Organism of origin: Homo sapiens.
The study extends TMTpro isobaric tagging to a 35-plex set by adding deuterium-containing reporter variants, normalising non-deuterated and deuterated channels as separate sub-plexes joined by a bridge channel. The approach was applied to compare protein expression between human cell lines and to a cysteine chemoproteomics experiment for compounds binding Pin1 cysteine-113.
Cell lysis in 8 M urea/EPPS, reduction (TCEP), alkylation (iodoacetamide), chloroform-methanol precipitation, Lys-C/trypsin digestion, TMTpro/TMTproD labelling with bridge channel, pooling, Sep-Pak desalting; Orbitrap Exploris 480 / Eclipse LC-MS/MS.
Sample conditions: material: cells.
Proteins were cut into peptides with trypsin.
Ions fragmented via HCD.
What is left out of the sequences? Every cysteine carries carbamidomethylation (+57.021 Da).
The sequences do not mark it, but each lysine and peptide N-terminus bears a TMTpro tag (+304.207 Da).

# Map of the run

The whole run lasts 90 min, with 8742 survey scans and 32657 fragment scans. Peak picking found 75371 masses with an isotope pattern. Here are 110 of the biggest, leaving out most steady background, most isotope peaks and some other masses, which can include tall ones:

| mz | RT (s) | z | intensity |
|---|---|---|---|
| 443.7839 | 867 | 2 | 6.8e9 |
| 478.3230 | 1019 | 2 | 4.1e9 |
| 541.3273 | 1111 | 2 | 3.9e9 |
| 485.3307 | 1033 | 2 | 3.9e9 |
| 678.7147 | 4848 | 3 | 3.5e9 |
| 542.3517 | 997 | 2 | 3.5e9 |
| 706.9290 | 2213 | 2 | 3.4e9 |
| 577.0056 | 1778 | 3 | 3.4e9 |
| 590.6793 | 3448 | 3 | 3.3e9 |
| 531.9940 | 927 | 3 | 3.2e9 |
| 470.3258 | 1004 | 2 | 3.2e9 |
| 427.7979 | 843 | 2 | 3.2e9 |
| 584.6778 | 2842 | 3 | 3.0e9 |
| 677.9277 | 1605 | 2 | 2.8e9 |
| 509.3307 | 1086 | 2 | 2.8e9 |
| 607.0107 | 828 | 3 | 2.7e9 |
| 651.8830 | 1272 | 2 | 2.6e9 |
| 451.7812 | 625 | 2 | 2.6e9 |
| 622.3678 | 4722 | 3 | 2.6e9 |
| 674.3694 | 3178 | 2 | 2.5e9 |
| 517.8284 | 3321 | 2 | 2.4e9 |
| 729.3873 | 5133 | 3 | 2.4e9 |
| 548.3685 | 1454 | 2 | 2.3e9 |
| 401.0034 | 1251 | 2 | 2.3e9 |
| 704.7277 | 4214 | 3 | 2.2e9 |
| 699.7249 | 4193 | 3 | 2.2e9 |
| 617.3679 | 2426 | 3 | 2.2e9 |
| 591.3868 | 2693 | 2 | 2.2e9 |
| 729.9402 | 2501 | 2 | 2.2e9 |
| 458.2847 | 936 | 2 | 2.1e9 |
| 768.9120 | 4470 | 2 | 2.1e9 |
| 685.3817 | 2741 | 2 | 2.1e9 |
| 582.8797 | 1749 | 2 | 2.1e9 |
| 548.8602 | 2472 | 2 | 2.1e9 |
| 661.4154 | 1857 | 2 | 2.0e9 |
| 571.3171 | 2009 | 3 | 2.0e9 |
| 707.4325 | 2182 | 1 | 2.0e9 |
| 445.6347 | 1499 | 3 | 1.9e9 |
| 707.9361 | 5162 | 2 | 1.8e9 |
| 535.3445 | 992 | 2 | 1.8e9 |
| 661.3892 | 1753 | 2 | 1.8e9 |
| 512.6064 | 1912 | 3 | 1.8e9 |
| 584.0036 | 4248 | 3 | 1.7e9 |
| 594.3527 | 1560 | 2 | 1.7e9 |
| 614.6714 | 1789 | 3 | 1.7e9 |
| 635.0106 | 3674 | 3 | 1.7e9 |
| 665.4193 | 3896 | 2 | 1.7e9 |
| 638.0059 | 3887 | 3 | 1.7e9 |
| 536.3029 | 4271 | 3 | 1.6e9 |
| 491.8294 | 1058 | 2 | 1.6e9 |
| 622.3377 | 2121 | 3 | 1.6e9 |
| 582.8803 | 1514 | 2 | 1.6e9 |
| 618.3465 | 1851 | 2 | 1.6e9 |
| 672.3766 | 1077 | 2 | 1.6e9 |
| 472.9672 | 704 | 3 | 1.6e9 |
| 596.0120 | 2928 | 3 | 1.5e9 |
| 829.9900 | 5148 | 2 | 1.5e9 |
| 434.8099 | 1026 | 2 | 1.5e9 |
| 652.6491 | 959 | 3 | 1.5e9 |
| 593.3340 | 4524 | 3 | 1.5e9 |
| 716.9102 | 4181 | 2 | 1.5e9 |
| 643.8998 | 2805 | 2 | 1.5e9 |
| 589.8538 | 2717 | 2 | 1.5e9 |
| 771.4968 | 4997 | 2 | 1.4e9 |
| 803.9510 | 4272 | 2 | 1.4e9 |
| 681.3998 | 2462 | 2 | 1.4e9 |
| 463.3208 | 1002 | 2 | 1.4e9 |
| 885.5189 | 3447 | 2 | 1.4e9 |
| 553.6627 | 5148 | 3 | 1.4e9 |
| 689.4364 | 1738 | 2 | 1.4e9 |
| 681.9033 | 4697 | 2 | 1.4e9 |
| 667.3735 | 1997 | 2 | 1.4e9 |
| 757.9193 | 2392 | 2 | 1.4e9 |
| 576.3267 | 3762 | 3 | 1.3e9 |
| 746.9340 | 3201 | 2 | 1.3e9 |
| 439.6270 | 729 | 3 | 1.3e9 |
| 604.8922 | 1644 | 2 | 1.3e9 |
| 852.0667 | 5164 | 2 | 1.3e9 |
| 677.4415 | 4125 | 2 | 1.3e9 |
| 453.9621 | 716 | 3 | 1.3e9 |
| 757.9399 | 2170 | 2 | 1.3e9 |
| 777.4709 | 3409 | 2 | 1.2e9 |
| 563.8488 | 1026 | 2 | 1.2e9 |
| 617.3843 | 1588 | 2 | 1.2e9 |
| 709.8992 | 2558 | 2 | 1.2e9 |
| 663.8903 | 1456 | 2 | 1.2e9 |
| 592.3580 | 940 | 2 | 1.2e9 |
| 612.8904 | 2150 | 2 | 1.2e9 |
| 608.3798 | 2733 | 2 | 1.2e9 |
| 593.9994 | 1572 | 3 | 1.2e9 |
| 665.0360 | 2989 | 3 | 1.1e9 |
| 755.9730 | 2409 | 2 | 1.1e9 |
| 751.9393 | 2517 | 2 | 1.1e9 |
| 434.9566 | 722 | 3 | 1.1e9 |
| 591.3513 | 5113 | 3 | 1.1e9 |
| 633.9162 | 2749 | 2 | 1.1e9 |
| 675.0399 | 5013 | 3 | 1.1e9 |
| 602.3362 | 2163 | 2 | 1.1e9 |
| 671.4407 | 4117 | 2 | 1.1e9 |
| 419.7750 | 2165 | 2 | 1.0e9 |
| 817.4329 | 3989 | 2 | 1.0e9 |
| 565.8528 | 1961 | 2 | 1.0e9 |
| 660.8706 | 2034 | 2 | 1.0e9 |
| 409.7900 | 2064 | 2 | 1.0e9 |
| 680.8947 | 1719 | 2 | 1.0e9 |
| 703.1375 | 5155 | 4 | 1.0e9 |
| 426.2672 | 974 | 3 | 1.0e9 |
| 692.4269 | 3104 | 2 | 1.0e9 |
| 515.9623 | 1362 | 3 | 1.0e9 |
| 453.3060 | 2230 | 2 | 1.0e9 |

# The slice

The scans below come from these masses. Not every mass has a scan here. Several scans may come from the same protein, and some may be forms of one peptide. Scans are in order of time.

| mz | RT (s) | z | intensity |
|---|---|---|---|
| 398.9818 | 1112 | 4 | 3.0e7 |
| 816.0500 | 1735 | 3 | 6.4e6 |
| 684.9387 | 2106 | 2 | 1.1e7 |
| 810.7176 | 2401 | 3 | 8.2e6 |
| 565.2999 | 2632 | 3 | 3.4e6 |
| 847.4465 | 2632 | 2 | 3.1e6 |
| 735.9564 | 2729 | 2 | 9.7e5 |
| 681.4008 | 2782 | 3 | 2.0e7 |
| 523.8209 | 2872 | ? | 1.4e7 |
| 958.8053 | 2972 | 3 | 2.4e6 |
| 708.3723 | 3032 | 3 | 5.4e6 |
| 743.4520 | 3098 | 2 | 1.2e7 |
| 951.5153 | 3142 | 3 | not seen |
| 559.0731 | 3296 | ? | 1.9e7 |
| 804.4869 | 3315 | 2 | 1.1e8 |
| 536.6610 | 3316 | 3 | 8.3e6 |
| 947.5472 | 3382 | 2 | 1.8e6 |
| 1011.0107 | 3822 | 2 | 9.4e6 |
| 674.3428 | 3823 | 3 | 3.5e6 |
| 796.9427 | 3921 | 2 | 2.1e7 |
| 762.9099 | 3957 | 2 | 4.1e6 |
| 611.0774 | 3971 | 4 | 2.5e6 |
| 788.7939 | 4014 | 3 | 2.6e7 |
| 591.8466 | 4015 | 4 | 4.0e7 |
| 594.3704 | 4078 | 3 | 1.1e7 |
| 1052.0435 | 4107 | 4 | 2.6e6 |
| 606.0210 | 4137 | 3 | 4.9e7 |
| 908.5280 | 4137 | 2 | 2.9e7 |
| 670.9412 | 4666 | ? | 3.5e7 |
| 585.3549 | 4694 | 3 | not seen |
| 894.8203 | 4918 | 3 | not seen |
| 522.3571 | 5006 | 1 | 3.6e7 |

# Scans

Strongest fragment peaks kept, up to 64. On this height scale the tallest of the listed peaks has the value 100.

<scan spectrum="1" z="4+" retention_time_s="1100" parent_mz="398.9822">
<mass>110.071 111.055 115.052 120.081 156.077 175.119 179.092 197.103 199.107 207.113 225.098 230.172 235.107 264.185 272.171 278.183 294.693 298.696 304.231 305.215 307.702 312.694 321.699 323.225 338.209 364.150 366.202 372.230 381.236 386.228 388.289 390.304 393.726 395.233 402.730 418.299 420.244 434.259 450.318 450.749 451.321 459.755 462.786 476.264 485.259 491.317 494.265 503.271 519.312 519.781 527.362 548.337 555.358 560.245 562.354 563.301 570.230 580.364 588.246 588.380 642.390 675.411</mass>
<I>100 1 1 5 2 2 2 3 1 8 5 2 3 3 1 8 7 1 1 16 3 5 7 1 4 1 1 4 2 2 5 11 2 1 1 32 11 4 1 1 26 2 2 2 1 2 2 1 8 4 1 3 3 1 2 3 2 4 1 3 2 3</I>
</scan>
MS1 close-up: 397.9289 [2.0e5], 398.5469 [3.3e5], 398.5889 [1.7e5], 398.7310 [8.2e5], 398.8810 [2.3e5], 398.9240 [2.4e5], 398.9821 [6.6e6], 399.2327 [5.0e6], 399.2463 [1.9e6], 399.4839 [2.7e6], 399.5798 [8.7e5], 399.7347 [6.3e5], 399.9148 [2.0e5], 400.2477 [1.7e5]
What each peak is: y1 +K = 451.321, y2 +H = 588.380, y2²⁺ = 294.693, y3 +S = 675.411, y3²⁺ = 338.209, y4²⁺ +E = 402.730, y5²⁺ +F = 476.264, y6²⁺ +S = 519.781, b1 +L = 418.299, b2 +H = 555.358, b2²⁺ = 278.183, b3 +S = 642.390, b3²⁺ = 321.699, b4²⁺ +F = 395.233, b5²⁺ +E = 459.755, b6²⁺ +S = 503.271, y4-H2O²⁺ = 393.726, b3-H2O²⁺ = 312.694, b4-H2O²⁺ = 386.228, b5-H2O²⁺ = 450.749, b6-H2O²⁺ = 494.265, a1 = 390.304, a2 = 527.362, int. HS-CO = 197.103, int. SF-CO = 207.113, int. HS = 225.098, int. SF = 235.107, int. SFE = 364.150, immonium H = 110.071, immonium F = 120.081, whole tag = 305.215
Interpretation: LHSFESHK (prob. 99%)
Protein: Histone-binding protein RBBP4 (RBBP4, Q09028)

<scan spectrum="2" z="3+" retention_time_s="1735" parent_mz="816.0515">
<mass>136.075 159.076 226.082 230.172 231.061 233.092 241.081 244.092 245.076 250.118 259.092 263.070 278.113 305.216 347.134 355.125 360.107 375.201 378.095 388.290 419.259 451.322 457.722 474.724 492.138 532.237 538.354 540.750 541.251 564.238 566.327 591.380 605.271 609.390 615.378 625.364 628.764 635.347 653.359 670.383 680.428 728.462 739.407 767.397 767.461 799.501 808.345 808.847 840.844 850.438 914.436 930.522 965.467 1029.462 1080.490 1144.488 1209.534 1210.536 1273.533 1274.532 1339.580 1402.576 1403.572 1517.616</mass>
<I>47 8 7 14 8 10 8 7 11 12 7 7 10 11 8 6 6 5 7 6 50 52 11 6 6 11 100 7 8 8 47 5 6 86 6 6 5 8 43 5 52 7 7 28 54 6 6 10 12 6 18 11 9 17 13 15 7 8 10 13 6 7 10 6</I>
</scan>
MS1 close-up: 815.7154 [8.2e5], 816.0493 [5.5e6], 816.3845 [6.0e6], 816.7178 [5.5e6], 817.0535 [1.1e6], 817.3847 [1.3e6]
What each peak is: y1 +K = 451.322, y2 +S = 538.354, y3 +A = 609.390, y4 +A = 680.428, y5 +S = 767.461, y6 +Y = 930.522, b1 +N = 419.259, b2 +F = 566.327, b3 +S = 653.359, b4 +N = 767.397, b5 +M(ox) = 914.436, b6 +D = 1029.462, b7 +D = 1144.488, b8 +E = 1273.533, b9 +E = 1402.576, y3-H2O = 591.380, b3-H2O = 635.347, b5-CH4SO = 850.438, b6-CH4SO = 965.467, b7-CH4SO = 1080.490, b8-CH4SO = 1209.534, a3 = 625.364, a4 = 739.407, int. SA = 159.076, int. EN-H2O = 226.082, int. DD = 231.061, int. EE-H2O = 241.081, int. EN = 244.092, int. DE = 245.076, int. NY-CO = 250.118, int. EE = 259.092, int. M(ox)D = 263.070, int. NY = 278.113, int. DDE = 360.107, int. M(ox)DD = 378.095, int. NM(ox)DD = 492.138, immonium Y = 136.075, whole tag = 305.216, b8-CH4SO 13C = 1210.536, b8 13C = 1274.532, b9 13C = 1403.572
Interpretation: NFSNM(ox)DDEENYSAASK (prob. 99%)
Protein: Centromere/kinetochore protein zw10 homolog (ZW10, O43264)

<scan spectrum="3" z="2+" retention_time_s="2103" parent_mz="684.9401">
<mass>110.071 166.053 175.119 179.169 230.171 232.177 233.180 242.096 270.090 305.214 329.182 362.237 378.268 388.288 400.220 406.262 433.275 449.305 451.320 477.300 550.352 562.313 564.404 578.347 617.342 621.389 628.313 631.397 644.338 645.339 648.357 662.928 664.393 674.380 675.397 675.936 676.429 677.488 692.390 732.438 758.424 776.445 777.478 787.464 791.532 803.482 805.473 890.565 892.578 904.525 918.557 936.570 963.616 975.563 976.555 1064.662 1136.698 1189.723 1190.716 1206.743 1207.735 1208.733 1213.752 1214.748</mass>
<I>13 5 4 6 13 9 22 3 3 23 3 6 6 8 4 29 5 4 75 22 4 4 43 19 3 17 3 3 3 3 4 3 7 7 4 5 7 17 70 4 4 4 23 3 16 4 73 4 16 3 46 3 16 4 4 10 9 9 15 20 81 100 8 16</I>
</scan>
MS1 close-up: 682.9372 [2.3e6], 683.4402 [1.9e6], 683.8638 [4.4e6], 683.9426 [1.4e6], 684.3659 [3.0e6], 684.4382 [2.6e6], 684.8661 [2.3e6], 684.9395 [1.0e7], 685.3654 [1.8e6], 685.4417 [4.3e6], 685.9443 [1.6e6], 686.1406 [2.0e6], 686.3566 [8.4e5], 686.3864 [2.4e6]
What each peak is: y1 +K = 451.320, y2 +L = 564.404, y3 +L = 677.488, y4 +N = 791.532, y5 +T = 892.578, y6 +A = 963.616, b1 +T = 406.262, b2 +A = 477.300, b3 +T = 578.347, b4 +N = 692.390, b5 +L = 805.473, b6 +L = 918.557, b4-H2O = 674.380, b5-H2O = 787.464, a1 = 378.268, a2 = 449.305, a3 = 550.352, a4 = 664.393, a5 = 777.478, a6 = 890.565, parent-H2O²⁺ = 675.936, parent-NH3²⁺ = 676.429, int. TNL = 329.182, int. ATNL = 400.220, whole tag = 305.214
Interpretation: TATNLLK (prob. 75%); or TATNIIK (prob. 25%)
Protein: DnaJ homolog subfamily C member 13 (DNAJC13, O75165) (or a close relative)

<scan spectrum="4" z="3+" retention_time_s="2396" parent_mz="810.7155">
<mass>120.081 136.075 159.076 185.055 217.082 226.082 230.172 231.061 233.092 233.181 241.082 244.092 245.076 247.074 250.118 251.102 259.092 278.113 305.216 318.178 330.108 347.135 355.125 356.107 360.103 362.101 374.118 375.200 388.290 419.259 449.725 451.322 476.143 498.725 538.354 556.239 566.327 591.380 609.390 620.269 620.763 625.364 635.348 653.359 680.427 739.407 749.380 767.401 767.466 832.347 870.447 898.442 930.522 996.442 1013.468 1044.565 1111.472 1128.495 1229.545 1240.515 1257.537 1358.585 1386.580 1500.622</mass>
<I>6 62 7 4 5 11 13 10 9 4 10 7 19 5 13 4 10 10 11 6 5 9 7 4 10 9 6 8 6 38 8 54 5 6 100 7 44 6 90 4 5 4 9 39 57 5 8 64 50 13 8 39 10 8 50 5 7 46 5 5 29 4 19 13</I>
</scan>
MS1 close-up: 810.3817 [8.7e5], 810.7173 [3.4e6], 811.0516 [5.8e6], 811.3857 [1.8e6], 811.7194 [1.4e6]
Against scan 2, this peptide measures about 16.01 Da lighter. The peaks in common include that scan's b3, b4, y1, y2, y3, y4, y5 and y6. Shifted by that mass: scan 2's b5 to 898.442, b6 to 1013.468, b7 to 1128.495, b8 to 1257.537, b9 to 1386.580.
What each peak is: y1 +K = 451.322, y2 +S = 538.354, y3 +A = 609.390, y4 +A = 680.427, y5 +S = 767.466, y6 +Y = 930.522, y7 +N = 1044.565, b1 +N = 419.259, b2 +F = 566.327, b3 +S = 653.359, b4 +N = 767.401, b5 +M = 898.442, b6 +D = 1013.468, b7 +D = 1128.495, b8 +E = 1257.537, b9 +E = 1386.580, b10 +N = 1500.622, y3-H2O = 591.380, b3-H2O = 635.348, b6-NH3 = 996.442, b7-NH3 = 1111.472, b8-NH3 = 1240.515, a3 = 625.364, a4 = 739.407, a5 = 870.447, a8 = 1229.545, a9 = 1358.585, int. SA = 159.076, int. DE-CO = 217.082, int. EN-H2O = 226.082, int. DD = 231.061, int. YS-H2O = 233.092, int. EE-H2O = 241.082, int. EN = 244.092, int. DE = 245.076, int. MD = 247.074, int. NY-CO = 250.118, int. YS = 251.102, int. EE = 259.092, int. NY = 278.113, int. DEE-H2O = 356.107, int. DDE = 360.103, int. MDD = 362.101, int. DEE = 374.118, int. NMDD = 476.143, immonium F = 120.081, immonium Y = 136.075, whole tag = 305.216
Interpretation: NFSNMDDEENYSAASK (prob. 99%)
Protein: Centromere/kinetochore protein zw10 homolog (ZW10, O43264)

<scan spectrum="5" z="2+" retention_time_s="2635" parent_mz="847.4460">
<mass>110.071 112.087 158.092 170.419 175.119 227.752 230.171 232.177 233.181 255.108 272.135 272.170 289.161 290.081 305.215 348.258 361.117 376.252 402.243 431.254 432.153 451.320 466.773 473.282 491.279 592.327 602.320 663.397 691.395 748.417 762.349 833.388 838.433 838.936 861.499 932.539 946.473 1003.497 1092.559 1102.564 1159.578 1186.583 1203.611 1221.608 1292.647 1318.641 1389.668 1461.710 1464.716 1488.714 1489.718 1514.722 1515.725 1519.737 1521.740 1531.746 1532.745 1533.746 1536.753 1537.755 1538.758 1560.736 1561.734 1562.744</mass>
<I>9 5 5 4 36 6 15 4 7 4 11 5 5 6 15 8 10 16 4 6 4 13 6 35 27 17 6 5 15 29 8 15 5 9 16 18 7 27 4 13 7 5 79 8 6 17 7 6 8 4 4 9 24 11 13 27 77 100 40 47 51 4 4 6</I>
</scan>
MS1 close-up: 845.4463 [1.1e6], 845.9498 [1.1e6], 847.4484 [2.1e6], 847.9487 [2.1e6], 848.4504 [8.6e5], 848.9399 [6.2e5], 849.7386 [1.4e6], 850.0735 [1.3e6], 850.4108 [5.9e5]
What each peak is: y1 +R = 175.119, y2 +N = 289.161, y3 +I = 402.243, y4 +A = 473.282, y5 +E = 602.320, y6 +C = 762.349, y7 +A = 833.388, y8 +L = 946.473, y9 +G = 1003.497, y10 +V = 1102.564, y11 +T = 1203.611, y12 +D = 1318.641, b1 +A = 376.252, b2 +D = 491.279, b3 +T = 592.327, b4 +V = 691.395, b5 +G = 748.417, b6 +L = 861.499, b7 +A = 932.539, b8 +C = 1092.559, b9 +E = 1221.608, b10 +A = 1292.647, y1-NH3 = 158.092, y2-NH3 = 272.135, y11-NH3 = 1186.583, a1 = 348.258, a4 = 663.397, parent-H2O²⁺ = 838.433, parent-NH3²⁺ = 838.936, int. CE = 290.081, int. ACE = 361.117, int. ACEA = 432.153, immonium R-NH3 = 112.087, whole tag = 305.215
Interpretation: ADTVGLACEAINR (prob. 99%)
Protein: DnaJ homolog subfamily C member 13 (DNAJC13, O75165)

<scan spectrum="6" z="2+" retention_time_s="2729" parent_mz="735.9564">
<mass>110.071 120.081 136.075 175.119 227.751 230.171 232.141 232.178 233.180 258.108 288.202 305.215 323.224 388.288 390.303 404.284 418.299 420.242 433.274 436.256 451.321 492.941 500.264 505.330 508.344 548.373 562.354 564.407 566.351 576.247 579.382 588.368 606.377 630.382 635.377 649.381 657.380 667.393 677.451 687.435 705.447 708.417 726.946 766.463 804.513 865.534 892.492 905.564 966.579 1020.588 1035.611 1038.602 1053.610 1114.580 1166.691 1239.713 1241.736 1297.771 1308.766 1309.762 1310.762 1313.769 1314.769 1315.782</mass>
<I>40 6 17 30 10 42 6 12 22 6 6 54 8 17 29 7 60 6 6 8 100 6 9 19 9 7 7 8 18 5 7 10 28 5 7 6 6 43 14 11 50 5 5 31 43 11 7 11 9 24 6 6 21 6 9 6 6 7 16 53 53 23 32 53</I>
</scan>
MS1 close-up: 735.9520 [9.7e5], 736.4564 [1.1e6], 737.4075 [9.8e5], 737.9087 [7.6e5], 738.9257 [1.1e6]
What each peak is: y1 +K = 451.321, y2 +I = 564.407, y4 +DS = 766.463, y6 +IS = 966.579, y7 +S = 1053.610, b1 +I = 418.299, b2 +S = 505.330, b4 +IS = 705.447, b7 +DSI = 1020.588, y7-H2O = 1035.611, b4-H2O = 687.435, a1 = 390.303, a4 = 677.451, parent-H2O²⁺ = 726.946, whole tag = 305.215
Interpretation: ISISDSIK (prob. 90%)
Protein: NEDD4-binding protein 2 (N4BP2, Q86UW6)

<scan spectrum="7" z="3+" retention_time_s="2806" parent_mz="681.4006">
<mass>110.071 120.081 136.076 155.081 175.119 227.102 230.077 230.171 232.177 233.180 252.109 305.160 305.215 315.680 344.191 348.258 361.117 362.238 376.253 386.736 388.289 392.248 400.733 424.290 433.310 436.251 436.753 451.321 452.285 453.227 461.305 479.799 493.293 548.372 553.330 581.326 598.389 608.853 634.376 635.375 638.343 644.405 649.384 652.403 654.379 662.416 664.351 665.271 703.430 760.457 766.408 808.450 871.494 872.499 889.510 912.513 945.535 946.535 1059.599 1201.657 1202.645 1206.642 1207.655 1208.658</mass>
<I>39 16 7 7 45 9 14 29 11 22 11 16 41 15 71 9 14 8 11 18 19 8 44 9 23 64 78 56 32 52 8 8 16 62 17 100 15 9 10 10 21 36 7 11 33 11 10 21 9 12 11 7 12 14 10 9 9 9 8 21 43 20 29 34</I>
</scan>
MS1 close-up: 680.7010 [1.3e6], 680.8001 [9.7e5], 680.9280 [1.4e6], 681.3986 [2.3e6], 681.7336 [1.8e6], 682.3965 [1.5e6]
What each peak is: y1 +K = 451.321, y2 +P = 548.372, y3 +N = 662.416, y6 +GPE = 945.535, b1 +S = 392.248, b2 +T = 493.293, b3²⁺ +H = 315.680, b4²⁺ +G = 344.191, b5²⁺ +L = 400.733, b6 +A = 871.494, b6²⁺ = 436.251, y1-H2O = 433.310, y3-H2O = 644.405, immonium H = 110.071, whole tag = 305.215, b6 13C = 872.499, y6 13C = 946.535
Interpretation: STHGLAILGPENPK (prob. 99%)
Protein: Presequence protease, mitochondrial (PITRM1, Q5JRX3)

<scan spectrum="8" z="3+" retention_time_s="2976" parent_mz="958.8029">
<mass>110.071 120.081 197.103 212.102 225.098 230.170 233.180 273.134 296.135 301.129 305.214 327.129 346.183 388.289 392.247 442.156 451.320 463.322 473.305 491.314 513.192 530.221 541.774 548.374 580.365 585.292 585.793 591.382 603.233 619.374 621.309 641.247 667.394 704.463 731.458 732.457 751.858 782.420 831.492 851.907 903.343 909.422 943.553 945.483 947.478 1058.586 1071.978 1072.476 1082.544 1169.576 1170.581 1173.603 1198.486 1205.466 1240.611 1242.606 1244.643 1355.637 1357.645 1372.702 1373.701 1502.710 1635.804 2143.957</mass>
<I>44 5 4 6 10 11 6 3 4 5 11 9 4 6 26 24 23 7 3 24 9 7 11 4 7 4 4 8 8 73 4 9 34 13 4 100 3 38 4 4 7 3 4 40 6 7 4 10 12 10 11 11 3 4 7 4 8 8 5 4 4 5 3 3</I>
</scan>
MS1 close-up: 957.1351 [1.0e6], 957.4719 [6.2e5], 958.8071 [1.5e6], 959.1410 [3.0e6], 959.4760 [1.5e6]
What each peak is: y1 +K = 451.320, y2 +E = 580.365, y3 +S = 667.394, y4 +D = 782.420, y5 +Y = 945.483, y6 +H = 1082.544, y6²⁺ = 541.774, y7 +S = 1169.576, y7²⁺ = 585.292, y8 +A = 1240.611, y9 +D = 1355.637, y10 +F = 1502.710, y10²⁺ = 751.858, y16²⁺ = 1071.978, b1 +S = 392.247, b2 +V = 491.314, b3 +Q = 619.374, b4 +L = 732.457, b6 +PN = 943.553, b7 +D = 1058.586, b8 +D = 1173.603, b9 +A = 1244.643, b10 +Q = 1372.702, b2-H2O = 473.305, a2 = 463.322, a3 = 591.382, a4 = 704.463, int. SH-CO = 197.103, int. PN = 212.102, int. SH = 225.098, int. HY-CO = 273.134, int. ASH = 296.135, int. HY = 301.129, int. PND = 327.129, int. PNDD = 442.156, int. PNDDA = 513.192, immonium H = 110.071, immonium F = 120.081, whole tag = 305.214, y7²⁺ 13C = 585.793, y7 13C = 1170.581, b10 13C = 1373.701
Interpretation: SVQLPNDDAQFDASHYDSEK (prob. 99%)
Protein: Histone-binding protein RBBP4 (RBBP4, Q09028)

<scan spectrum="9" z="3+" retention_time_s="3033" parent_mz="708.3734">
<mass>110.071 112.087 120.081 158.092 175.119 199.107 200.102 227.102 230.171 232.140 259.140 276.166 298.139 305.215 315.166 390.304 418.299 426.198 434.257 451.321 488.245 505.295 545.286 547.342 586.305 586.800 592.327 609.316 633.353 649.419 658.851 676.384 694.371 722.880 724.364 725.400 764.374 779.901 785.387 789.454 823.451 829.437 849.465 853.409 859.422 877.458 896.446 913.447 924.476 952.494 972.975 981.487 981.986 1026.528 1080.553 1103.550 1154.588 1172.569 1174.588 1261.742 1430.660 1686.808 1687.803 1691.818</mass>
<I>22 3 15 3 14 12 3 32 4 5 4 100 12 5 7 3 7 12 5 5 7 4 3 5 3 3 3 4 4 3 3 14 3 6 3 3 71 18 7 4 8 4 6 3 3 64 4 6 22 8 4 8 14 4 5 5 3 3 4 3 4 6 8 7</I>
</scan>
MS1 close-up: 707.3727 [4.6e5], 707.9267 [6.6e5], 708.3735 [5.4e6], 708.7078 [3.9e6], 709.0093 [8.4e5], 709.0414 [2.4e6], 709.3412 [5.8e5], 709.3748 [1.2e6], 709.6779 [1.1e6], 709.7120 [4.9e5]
What each peak is: y1 +R = 175.119, y2 +T = 276.166, y4 +PD = 488.245, y12²⁺ = 724.364, y14²⁺ +EE = 853.409, b1 +I = 418.299, b2 +E = 547.342, b3 +E = 676.384, b4 +F = 823.451, b5 +E = 952.494, b6 +Q = 1080.553, b13²⁺ = 924.476, y1-NH3 = 158.092, y2-NH3 = 259.140, y7-NH3 = 785.387, y8-NH3 = 913.447, y9-NH3 = 1026.528, y10-NH3 = 1154.588, y14-H2O = 1687.803, a1 = 390.304, immonium R-NH3 = 112.087, immonium F = 120.081, whole tag = 305.215
Interpretation: IEEFEQLQASRPDTR (prob. 99%)
Protein: Chromodomain-helicase-DNA-binding protein 9 (CHD9, Q3L8U1)

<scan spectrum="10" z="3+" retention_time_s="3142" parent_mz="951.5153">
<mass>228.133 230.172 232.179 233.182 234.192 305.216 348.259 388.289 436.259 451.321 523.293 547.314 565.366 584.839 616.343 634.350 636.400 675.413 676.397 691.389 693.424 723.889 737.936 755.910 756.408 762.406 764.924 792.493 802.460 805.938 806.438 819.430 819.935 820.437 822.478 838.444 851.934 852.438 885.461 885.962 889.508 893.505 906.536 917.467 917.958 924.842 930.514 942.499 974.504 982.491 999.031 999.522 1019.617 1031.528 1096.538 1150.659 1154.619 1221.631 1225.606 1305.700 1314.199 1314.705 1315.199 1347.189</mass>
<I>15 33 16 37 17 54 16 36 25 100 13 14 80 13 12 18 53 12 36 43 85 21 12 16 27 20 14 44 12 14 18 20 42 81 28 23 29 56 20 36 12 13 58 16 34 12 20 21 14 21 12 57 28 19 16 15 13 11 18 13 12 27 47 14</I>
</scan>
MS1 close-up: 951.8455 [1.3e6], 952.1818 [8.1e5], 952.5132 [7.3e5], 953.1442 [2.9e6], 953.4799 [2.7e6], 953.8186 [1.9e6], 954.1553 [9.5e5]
What each peak is: y1 +K = 451.321, y2 +N = 565.366, y3 +Q = 693.424, y4 +V = 792.493, y5 +N = 906.536, y6 +L = 1019.617, y7 +M = 1150.659, b1 +M = 436.259, b2 +S = 523.293, b5²⁺ +M(ox)KE = 616.343, b9²⁺ = 851.934, b10²⁺ +M = 917.467, y3-H2O = 675.413, y3-NH3 = 676.397, y5-NH3 = 889.508, whole tag = 305.216, b9²⁺ 13C = 852.438
Interpretation: MSM(ox)KEVDEQMLNVQNK (prob. 85%)
Protein: Tubulin beta-4B chain (TUBB4B, P68371) (or a close relative)

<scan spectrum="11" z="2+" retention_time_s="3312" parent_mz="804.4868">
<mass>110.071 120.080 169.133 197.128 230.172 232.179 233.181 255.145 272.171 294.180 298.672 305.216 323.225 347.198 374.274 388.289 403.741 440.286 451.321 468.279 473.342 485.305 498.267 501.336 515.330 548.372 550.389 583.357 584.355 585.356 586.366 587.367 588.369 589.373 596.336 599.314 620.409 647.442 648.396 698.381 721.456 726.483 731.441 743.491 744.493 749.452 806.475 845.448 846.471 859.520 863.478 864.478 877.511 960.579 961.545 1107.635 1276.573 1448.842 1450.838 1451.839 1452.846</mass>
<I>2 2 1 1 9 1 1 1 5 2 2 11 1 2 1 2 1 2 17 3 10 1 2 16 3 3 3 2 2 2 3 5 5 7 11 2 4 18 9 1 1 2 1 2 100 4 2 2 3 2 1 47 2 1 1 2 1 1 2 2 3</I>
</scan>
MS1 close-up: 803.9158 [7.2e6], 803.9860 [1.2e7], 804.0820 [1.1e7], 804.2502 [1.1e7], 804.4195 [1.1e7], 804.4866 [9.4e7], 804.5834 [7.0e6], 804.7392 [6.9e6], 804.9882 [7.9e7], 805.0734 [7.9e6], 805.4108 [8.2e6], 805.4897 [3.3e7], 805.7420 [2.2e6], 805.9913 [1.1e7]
What each peak is: y1 +K = 451.321, y2 +V = 550.389, y3 +P = 647.442, y4 +P = 744.493, y5 +D = 859.520, y6 +T = 960.579, y7 +F = 1107.635, b2 +PV = 501.336, b4 +FT = 749.452, b5 +D = 864.478, y4-H2O = 726.483, b4-H2O = 731.441, b5-H2O = 846.471, a1 = 374.274, a2 = 473.342, a3 = 620.409, a4 = 721.456, int. PV-CO = 169.133, int. PV = 197.128, int. PPV = 294.180, immonium F = 120.080, whole tag = 305.216
Interpretation: PVFTDPPVK (prob. 99%)
Protein: Peptidyl-prolyl cis-trans isomerase NIMA-interacting 4 (PIN4, Q9Y237)

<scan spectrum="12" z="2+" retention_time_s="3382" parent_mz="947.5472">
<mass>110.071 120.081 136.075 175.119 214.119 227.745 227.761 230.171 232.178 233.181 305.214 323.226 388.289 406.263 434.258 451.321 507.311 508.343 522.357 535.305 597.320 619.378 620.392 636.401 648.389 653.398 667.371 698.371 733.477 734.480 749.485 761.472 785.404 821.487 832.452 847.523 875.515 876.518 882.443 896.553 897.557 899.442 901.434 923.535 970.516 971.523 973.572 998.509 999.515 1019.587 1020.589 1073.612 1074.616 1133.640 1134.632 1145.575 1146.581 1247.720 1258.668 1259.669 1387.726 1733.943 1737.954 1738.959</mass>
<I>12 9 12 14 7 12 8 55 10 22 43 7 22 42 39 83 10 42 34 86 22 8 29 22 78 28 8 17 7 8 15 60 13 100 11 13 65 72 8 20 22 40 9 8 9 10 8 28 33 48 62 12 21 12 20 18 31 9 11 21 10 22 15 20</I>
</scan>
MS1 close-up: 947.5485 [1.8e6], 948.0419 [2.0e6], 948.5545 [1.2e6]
What each peak is: y1 +K = 451.321, y2 +A = 522.357, y3 +M = 653.398, y5 +PA = 821.487, y7 +PT = 1019.587, y8 +N = 1133.640, b1 +T = 406.263, b2 +E = 535.305, b3 +I = 648.389, b4 +L = 761.472, b5 +N = 875.515, b7 +PT = 1073.612, a2 = 507.311, a3 = 620.392, a4 = 733.477, a5 = 847.523, whole tag = 305.214, b5 13C = 876.518, y7 13C = 1020.589
Interpretation: TEILNPTPAMAK (prob. 90%)
Protein: NEDD4-binding protein 2 (N4BP2, Q86UW6)

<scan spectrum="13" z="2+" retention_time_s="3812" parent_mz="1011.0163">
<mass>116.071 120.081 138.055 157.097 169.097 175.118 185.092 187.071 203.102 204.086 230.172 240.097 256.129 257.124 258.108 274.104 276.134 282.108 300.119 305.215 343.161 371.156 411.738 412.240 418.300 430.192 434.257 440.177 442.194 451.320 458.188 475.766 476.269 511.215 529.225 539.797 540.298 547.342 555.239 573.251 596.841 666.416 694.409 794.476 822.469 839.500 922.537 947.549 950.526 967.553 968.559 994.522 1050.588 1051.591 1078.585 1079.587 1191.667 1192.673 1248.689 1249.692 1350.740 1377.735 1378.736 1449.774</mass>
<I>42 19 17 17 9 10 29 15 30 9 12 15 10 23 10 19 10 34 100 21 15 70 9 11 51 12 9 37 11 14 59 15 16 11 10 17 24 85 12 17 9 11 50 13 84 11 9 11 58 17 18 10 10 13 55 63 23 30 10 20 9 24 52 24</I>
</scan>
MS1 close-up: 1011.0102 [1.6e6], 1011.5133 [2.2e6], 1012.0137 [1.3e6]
What each peak is: y1 +P = 116.071, y2 +S = 203.102, y6 = 573.251, b1 +L = 418.300, b2 +E = 547.342, b3 +F = 694.409, b4 +Q = 822.469, b5 +Q = 950.526, b6 +Q = 1078.585, b7 +L = 1191.667, b8 +G = 1248.689, b9 +E = 1377.735, y2-H2O = 185.092, y3-H2O = 256.129, y4-H2O = 371.156, y5-H2O = 458.188, y6-H2O = 555.239, a3 = 666.416, a4 = 794.476, a5 = 922.537, a6 = 1050.588, int. AP = 169.097, int. GE = 187.071, int. GEA-H2O = 240.097, int. QQ = 257.124, int. GEA = 258.108, int. SDA = 274.104, int. FQ = 276.134, int. PSD-H2O = 282.108, int. PSD = 300.119, immonium F = 120.081, whole tag = 305.215, a6 13C = 1051.591, b6 13C = 1079.587, b7 13C = 1192.673
Interpretation: LEFQQQLGEAPSDASP (prob. 99%)
Protein: Bublin coiled-coil protein (BBLN, Q9BUW7)

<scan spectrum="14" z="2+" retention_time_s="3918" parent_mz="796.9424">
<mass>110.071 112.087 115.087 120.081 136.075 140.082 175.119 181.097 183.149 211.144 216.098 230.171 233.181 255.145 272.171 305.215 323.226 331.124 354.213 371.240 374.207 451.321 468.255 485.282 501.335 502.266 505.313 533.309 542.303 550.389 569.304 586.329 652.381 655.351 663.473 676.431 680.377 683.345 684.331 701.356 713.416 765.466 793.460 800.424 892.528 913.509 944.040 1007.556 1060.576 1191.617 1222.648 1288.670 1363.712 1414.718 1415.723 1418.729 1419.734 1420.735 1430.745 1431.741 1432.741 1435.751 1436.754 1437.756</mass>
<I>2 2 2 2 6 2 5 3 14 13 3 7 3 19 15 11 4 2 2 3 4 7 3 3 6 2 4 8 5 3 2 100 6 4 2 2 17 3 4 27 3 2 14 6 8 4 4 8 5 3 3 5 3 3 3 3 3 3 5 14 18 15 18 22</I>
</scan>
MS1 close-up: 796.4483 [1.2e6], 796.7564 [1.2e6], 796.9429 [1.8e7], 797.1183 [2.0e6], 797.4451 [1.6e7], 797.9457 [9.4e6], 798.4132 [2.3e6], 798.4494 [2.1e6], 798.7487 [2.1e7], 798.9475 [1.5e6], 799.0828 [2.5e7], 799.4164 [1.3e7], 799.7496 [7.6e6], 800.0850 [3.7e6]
What each peak is: y1 +R = 175.119, y2 +P = 272.171, y3 +V = 371.240, y4 +N = 485.282, y5 +T = 586.329, y6 +N(deam) = 701.356, y7 +V = 800.424, y8 +I = 913.509, y9 +F = 1060.576, y10 +M = 1191.617, b2 +PM = 533.309, b3 +F = 680.377, b4 +I = 793.460, b5 +V = 892.528, b6 +N(deam) = 1007.556, b8 +TN = 1222.648, y2-NH3 = 255.145, y3-NH3 = 354.213, y4-NH3 = 468.255, y5-NH3 = 569.304, y6-H2O = 683.345, y6-NH3 = 684.331, a2 = 505.313, a3 = 652.381, a4 = 765.466, int. TN = 216.098, int. N(deam)TN = 331.124, immonium R-NH3 = 112.087, immonium F = 120.081, whole tag = 305.215
Interpretation: PMFIVN(deam)TNVPR (prob. 99%)
Protein: Macrophage migration inhibitory factor (MIF, P14174)

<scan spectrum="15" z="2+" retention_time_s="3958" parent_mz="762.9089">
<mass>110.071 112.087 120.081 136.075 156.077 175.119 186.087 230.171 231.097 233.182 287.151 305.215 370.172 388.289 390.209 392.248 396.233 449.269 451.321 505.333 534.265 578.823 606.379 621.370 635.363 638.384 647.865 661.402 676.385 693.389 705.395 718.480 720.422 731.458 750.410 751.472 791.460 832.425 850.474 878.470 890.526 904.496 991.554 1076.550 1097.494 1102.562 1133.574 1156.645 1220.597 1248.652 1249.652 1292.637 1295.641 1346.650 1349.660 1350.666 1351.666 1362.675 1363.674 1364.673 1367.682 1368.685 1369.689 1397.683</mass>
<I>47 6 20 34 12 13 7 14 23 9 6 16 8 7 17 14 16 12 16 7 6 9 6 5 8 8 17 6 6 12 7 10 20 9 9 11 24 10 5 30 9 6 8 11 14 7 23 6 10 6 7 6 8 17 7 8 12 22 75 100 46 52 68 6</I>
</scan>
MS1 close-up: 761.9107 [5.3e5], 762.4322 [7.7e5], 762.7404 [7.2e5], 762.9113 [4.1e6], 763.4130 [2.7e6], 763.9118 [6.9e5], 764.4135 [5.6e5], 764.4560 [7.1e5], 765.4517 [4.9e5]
What each peak is: y2 +PD = 231.097, y4 +FR = 534.265, y7 +GQI = 832.425, y9 +PF = 1076.550, y10 +G = 1133.574, b1 +S = 392.248, b2 +G = 449.269, b4 +PF = 693.389, b5 +G = 750.410, b6 +Q = 878.470, b7 +I = 991.554, b9²⁺ +FR = 647.865, y3-NH3 = 370.172, a6 = 850.474, immonium R-NH3 = 112.087, immonium F = 120.081, whole tag = 305.215
Interpretation: SGPFGQIFRPD (prob. 65%); or SGPFGQLFRPD (prob. 30%)
Protein: Tubulin beta-4B chain (TUBB4B, P68371) (or a close relative)

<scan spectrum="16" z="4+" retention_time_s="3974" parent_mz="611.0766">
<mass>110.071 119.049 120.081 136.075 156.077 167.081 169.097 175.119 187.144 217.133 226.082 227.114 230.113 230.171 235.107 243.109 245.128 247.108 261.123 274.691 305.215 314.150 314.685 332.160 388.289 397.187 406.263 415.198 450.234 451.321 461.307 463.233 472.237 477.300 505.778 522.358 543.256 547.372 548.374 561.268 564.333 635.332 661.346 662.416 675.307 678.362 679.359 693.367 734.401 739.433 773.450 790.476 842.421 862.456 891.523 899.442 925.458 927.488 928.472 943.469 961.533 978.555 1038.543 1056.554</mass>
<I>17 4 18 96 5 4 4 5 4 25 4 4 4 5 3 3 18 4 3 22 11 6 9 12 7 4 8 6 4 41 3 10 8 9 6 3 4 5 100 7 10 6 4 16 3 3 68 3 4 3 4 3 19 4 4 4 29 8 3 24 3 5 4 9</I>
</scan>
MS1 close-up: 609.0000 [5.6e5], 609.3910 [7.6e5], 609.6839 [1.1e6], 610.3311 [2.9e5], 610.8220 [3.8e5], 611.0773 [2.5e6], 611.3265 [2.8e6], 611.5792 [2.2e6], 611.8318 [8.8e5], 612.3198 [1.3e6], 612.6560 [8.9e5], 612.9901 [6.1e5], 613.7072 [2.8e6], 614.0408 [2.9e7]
What each peak is: y1 +K = 451.321, y2 +P = 548.374, y2²⁺ = 274.691, y3 +N = 662.416, y4 +Q = 790.476, y5 +T = 891.523, y6 +S = 978.555, y9²⁺ +YPF = 693.367, b1 +T = 406.263, b2 +A = 477.300, b3 +S = 564.333, b4 +D = 679.359, b5 +Y = 842.421, b6 +T = 943.469, b7 +L = 1056.554, y4-NH3 = 773.450, y6-NH3 = 961.533, b4-H2O = 661.346, b6-H2O = 925.458, b7-H2O = 1038.543, int. PF-CO = 217.133, int. TQ = 230.113, int. FS = 235.107, int. QN = 243.109, int. PF = 245.128, int. YP = 261.123, int. PFS-H2O = 314.150, int. PFS = 332.160, int. PFSTQ = 561.268, int. PFSTQN = 675.307, immonium F = 120.081, immonium Y = 136.075, whole tag = 305.215
Interpretation: TASDYTLYPFSTQNPK (prob. 99%)
Protein: Presequence protease, mitochondrial (PITRM1, Q5JRX3)

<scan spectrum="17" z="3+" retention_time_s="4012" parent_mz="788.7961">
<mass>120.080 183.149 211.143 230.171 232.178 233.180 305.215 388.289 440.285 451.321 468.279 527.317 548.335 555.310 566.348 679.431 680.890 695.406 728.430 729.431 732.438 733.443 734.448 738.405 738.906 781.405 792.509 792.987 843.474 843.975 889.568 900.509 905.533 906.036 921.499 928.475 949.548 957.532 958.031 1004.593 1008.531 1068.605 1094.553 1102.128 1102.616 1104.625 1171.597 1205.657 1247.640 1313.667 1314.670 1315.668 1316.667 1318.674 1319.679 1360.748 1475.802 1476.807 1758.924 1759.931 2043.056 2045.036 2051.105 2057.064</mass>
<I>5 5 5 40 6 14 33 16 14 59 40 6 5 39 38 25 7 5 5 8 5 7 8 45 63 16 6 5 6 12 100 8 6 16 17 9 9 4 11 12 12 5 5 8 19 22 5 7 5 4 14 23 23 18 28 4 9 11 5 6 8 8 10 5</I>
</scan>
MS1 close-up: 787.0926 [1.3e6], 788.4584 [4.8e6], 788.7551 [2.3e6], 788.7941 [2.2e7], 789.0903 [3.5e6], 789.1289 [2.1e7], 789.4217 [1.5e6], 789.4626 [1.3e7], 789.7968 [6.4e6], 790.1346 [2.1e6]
What each peak is: y1 +K = 451.321, y2 +D = 566.348, y3 +I = 679.431, y4 +L = 792.509, y5 +P = 889.568, y6 +D = 1004.593, y10²⁺ = 905.533, b1 +Y = 468.279, b2 +S = 555.310, b4 +PE = 781.405, b5 +F = 928.475, b6²⁺ +K = 680.890, b7 +D = 1475.802, b7²⁺ = 738.405, b9²⁺ +PL = 843.474, b11²⁺ +ID = 957.532, y2-H2O = 548.335, a1 = 440.285, a2 = 527.317, int. PL-CO = 183.149, int. PL = 211.143, int. FKD = 695.406, int. PEFKD = 921.499, immonium F = 120.080, whole tag = 305.215, b7²⁺ 13C = 738.906, b7 13C = 1476.807
Interpretation: YSPEFKDPLIDK (prob. 99%)
Protein: Small ribosomal subunit protein uS7m (MRPS7, Q9Y2R9)

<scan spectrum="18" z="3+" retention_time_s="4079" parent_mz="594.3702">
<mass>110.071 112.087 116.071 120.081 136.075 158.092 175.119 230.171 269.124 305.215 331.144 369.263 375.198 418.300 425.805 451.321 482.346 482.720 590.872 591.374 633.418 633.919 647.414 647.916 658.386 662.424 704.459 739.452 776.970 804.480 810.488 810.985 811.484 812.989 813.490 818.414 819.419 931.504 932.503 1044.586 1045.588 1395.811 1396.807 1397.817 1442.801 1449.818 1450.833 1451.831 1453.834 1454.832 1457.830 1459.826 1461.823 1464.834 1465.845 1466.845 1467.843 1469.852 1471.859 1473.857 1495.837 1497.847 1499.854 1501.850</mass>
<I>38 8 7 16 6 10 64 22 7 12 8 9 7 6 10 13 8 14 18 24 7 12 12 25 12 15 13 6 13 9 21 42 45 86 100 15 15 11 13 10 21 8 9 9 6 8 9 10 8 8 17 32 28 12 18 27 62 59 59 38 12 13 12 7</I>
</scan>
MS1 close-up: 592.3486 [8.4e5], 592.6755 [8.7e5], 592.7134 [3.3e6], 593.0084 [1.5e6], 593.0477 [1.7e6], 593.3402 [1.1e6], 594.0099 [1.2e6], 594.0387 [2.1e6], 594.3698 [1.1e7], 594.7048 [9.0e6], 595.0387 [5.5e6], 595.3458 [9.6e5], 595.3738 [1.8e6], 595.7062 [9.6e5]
What each peak is: y1 +R = 175.119, y3 +AE = 375.198, y6 +GLL = 658.386, y7 +C = 818.414, y8 +L = 931.504, y9 +L = 1044.586, b1²⁺ +K = 369.263, b2²⁺ +L = 425.805, b3²⁺ +L = 482.346, b5²⁺ +CG = 590.872, b6²⁺ +L = 647.414, y1-NH3 = 158.092, immonium R-NH3 = 112.087, whole tag = 305.215, b5²⁺ 13C = 591.374, y7 13C = 819.419, y8 13C = 932.503
Interpretation: KLLCGLLAER (prob. 90%)
Protein: Macrophage migration inhibitory factor (MIF, P14174)

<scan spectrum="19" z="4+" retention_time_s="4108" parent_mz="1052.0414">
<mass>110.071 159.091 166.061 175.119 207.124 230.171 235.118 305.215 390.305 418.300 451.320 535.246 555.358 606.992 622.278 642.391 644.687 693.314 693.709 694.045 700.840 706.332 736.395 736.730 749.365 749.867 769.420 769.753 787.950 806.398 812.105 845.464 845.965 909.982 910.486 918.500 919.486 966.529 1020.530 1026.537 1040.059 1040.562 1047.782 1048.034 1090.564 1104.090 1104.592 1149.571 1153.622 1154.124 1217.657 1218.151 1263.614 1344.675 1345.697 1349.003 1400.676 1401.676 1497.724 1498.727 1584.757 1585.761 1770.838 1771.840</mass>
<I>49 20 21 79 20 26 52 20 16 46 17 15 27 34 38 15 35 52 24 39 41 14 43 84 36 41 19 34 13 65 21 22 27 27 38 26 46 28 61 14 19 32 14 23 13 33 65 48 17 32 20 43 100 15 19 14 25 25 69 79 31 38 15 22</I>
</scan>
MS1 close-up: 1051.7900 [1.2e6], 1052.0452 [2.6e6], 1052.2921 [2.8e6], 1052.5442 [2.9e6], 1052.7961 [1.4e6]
What each peak is: y1 +R = 175.119, y5 = 535.246, y6 +S = 622.278, y7 +A = 693.314, y8 +L = 806.398, y9 +I = 919.486, y10 +T = 1020.530, y11 +E = 1149.571, y12 +N = 1263.614, y13 +H = 1400.676, y13²⁺ = 700.840, y14 +P = 1497.724, y14²⁺ = 749.365, y15 +S = 1584.757, y16 +W = 1770.838, b1 +L = 418.300, b2 +H = 555.358, b3 +S = 642.391, b5 +FE = 918.500, b8²⁺ +SHK = 787.950, b9²⁺ +D = 845.464, b10²⁺ +E = 909.982, b10³⁺ = 606.992, b11²⁺ +I = 966.529, b11³⁺ = 644.687, b12²⁺ +F = 1040.059, b12³⁺ = 693.709, b13²⁺ +Q = 1104.090, b13³⁺ = 736.395, b14²⁺ +V = 1153.622, b14³⁺ = 769.420, b15²⁺ +Q = 1217.657, b15³⁺ = 812.105, b17-NH3²⁺ = 1345.697, a1 = 390.305, int. PH-CO = 207.124, int. PH = 235.118, immonium H = 110.071, immonium W = 159.091, whole tag = 305.215, b12³⁺ 13C = 694.045, b13³⁺ 13C = 736.730, y14²⁺ 13C = 749.867, b14³⁺ 13C = 769.753, b9²⁺ 13C = 845.965, b10²⁺ 13C = 910.486, b12²⁺ 13C = 1040.562, b13²⁺ 13C = 1104.592, b14²⁺ 13C = 1154.124, b15²⁺ 13C = 1218.151, y13 13C = 1401.676, y14 13C = 1498.727, y15 13C = 1585.761, y16 13C = 1771.840
Interpretation: LHSFESHKDEIFQVQWSPHNETILASSGTDR via the M+1 peak (prob. 90%)
Protein: Histone-binding protein RBBP4 (RBBP4, Q09028)

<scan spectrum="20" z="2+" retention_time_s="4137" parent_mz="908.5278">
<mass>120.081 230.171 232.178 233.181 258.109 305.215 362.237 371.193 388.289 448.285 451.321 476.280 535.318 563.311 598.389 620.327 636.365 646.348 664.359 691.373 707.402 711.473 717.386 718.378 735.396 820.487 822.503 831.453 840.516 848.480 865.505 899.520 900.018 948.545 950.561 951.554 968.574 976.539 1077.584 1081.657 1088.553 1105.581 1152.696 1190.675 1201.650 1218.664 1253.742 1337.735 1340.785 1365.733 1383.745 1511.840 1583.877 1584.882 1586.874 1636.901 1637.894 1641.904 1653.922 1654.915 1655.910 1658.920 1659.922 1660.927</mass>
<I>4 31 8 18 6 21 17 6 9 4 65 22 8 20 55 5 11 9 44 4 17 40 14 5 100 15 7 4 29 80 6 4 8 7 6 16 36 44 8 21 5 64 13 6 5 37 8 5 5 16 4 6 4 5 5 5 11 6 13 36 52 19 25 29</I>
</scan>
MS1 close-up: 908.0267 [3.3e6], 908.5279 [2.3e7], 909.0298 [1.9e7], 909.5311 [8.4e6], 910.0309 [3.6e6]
What each peak is: y1 +K = 451.321, y2 +F = 598.389, y3 +L = 711.473, y4 +E = 840.516, y5 +Q = 968.574, y6 +I = 1081.657, y7 +A = 1152.696, y8 +T = 1253.742, y9 +S = 1340.785, b1 +G = 362.237, b2 +N = 476.280, b3 +S = 563.311, b4 +T = 664.359, b5 +A = 735.396, b6 +I = 848.480, b7 +Q = 976.539, b8 +E = 1105.581, b9 +L = 1218.664, b10 +F = 1365.733, y4-H2O = 822.503, y5-H2O = 950.561, y5-NH3 = 951.554, b4-H2O = 646.348, b5-H2O = 717.386, b6-NH3 = 831.453, b8-NH3 = 1088.553, b9-NH3 = 1201.650, a2 = 448.285, a3 = 535.318, a4 = 636.365, a5 = 707.402, a6 = 820.487, a7 = 948.545, a8 = 1077.584, a9 = 1190.675, a10 = 1337.735, parent-H2O²⁺ = 899.520, parent-NH3²⁺ = 900.018, int. QE = 258.109, int. IQE = 371.193, immonium F = 120.081, whole tag = 305.215
Interpretation: GNSTAIQELFK (prob. 99%)
Protein: Tubulin beta-4B chain (TUBB4B, P68371) (or a close relative)

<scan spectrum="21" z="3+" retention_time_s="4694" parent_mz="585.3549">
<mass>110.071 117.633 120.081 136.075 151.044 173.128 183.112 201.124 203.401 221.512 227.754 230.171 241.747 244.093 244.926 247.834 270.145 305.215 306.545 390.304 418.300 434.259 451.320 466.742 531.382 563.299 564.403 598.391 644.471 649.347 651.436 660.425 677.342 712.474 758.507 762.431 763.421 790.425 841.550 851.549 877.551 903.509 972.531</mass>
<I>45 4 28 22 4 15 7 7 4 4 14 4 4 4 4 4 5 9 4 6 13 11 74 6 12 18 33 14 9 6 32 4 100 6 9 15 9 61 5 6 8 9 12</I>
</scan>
What each peak is: y1 +K = 451.320, y2 +L = 564.403, y3 +S = 651.436, y5 +SL = 851.549, b1 +E = 434.259, b2 +E = 563.299, b3 +N = 677.342, b4 +I = 790.425, b5 +L = 903.509, b6-H2O = 972.531, a3 = 649.347, a4 = 762.431, int. LS-CO = 173.128, int. LS-H2O = 183.112, int. LS = 201.124, int. EN = 244.093, whole tag = 305.215
Interpretation: EENILSLSLK (prob. 99%)
Protein: NEDD4-binding protein 2 (N4BP2, Q86UW6)

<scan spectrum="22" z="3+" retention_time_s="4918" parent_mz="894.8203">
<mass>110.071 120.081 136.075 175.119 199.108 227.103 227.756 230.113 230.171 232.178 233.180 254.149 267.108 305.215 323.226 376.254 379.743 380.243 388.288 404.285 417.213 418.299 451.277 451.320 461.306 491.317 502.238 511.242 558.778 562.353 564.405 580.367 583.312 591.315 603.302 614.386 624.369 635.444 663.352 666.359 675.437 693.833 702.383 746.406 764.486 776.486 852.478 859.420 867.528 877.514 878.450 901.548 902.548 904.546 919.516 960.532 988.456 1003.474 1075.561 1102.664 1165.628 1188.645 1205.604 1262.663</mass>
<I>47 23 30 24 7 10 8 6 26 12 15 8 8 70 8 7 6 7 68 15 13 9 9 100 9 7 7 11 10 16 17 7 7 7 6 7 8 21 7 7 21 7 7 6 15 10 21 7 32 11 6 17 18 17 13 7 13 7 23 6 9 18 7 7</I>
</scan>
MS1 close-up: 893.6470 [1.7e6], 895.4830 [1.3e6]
What each peak is: y1 +K = 451.320, y2 +L = 564.405, y3 +A = 635.444, y4 +E = 764.486, y5 +H = 901.548, y5²⁺ = 451.277, b1 +V = 404.285, b2 +S = 491.317, b3 +A = 562.353, b4 +L = 675.437, b5 +T = 776.486, b6 +Q = 904.546, immonium H = 110.071, whole tag = 305.215, y5 13C = 902.548
Interpretation: VSALTQMESACVSIHEALK (prob. 99%)
Protein: Transmembrane emp24 domain-containing protein 7 (TMED7, Q9Y3B3) (or a close relative)

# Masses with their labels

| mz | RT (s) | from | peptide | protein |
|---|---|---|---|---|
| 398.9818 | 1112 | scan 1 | LHSFESHK | RBBP4 |
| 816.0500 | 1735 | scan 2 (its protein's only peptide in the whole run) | NFSNM(ox)DDEENYSAASK | ZW10 (rests on one peptide) |
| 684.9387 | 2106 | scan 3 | TATNLLK (I or L uncertain) | DNAJC13 (or a close relative) |
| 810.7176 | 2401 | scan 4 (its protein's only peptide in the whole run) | NFSNMDDEENYSAASK | ZW10 (rests on one peptide) |
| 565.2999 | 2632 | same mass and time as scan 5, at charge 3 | ADTVGLACEAINR | DNAJC13 |
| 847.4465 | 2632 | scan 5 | ADTVGLACEAINR | DNAJC13 |
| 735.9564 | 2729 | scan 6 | ISISDSIK | N4BP2 |
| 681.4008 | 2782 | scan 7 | STHGLAILGPENPK | PITRM1 |
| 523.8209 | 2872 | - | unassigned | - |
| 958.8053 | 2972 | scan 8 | SVQLPNDDAQFDASHYDSEK | RBBP4 |
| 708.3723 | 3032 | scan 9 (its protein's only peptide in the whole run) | IEEFEQLQASRPDTR | CHD9 (rests on one peptide) |
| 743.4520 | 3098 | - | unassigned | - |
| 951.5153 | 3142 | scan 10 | MSM(ox)KEVDEQMLNVQNK | TUBB4B (or a close relative) |
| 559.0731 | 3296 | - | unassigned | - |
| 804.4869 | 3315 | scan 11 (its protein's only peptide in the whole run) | PVFTDPPVK | PIN4 (rests on one peptide) |
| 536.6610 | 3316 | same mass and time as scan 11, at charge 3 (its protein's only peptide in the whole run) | PVFTDPPVK | PIN4 (rests on one peptide) |
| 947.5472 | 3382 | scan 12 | TEILNPTPAMAK | N4BP2 |
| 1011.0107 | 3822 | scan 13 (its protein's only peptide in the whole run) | LEFQQQLGEAPSDASP | BBLN (rests on one peptide) |
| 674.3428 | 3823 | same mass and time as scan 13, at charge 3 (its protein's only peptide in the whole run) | LEFQQQLGEAPSDASP | BBLN (rests on one peptide) |
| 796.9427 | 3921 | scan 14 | PMFIVN(deam)TNVPR | MIF |
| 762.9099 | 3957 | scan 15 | SGPFGQIFRPD (I or L uncertain) | TUBB4B (or a close relative) |
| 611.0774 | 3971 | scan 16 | TASDYTLYPFSTQNPK | PITRM1 |
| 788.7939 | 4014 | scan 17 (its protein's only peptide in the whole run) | YSPEFKDPLIDK | MRPS7 (rests on one peptide) |
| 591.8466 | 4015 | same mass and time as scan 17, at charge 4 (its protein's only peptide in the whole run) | YSPEFKDPLIDK | MRPS7 (rests on one peptide) |
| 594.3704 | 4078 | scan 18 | KLLCGLLAER | MIF |
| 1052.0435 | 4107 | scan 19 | LHSFESHKDEIFQVQWSPHNETILASSGTDR via the M+1 peak | RBBP4 |
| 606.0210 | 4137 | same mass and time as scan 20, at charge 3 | GNSTAIQELFK | TUBB4B (or a close relative) |
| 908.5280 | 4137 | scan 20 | GNSTAIQELFK | TUBB4B (or a close relative) |
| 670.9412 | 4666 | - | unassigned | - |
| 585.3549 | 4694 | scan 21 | EENILSLSLK | N4BP2 |
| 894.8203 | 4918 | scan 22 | VSALTQMESACVSIHEALK | TMED7 (or a close relative) |
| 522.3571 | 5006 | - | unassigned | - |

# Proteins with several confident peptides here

- Scans 1, 8 and 19: 3 peptides of Histone-binding protein RBBP4 (RBBP4, Q09028). These scans cover residues 83-102 and 310-340 of its 425 residues.
- Scans 3 and 5: 2 peptides of DnaJ homolog subfamily C member 13 (DNAJC13, O75165). These scans cover residues 647-653 and 2103-2115 of its 2243 residues. 1 of the peptides could also come from a close relative.
- Scans 6, 12 and 21: 3 peptides of NEDD4-binding protein 2 (N4BP2, Q86UW6). These scans cover residues 619-628, 1033-1040 and 1358-1369 of its 1770 residues.
- Scans 7 and 16: 2 peptides of Presequence protease, mitochondrial (PITRM1, Q5JRX3). These scans cover residues 139-154 and 1014-1027 of its 1037 residues.
- Scans 10, 15 and 20: 3 peptides of Tubulin beta-4B chain (TUBB4B, P68371). These scans cover residues 78-88, 321-336 and 369-379 of its 445 residues. Each could also come from a close relative.
- Scans 14 and 18: 2 peptides of Macrophage migration inhibitory factor (MIF, P14174). These scans cover residues 2-12 and 78-87 of its 115 residues.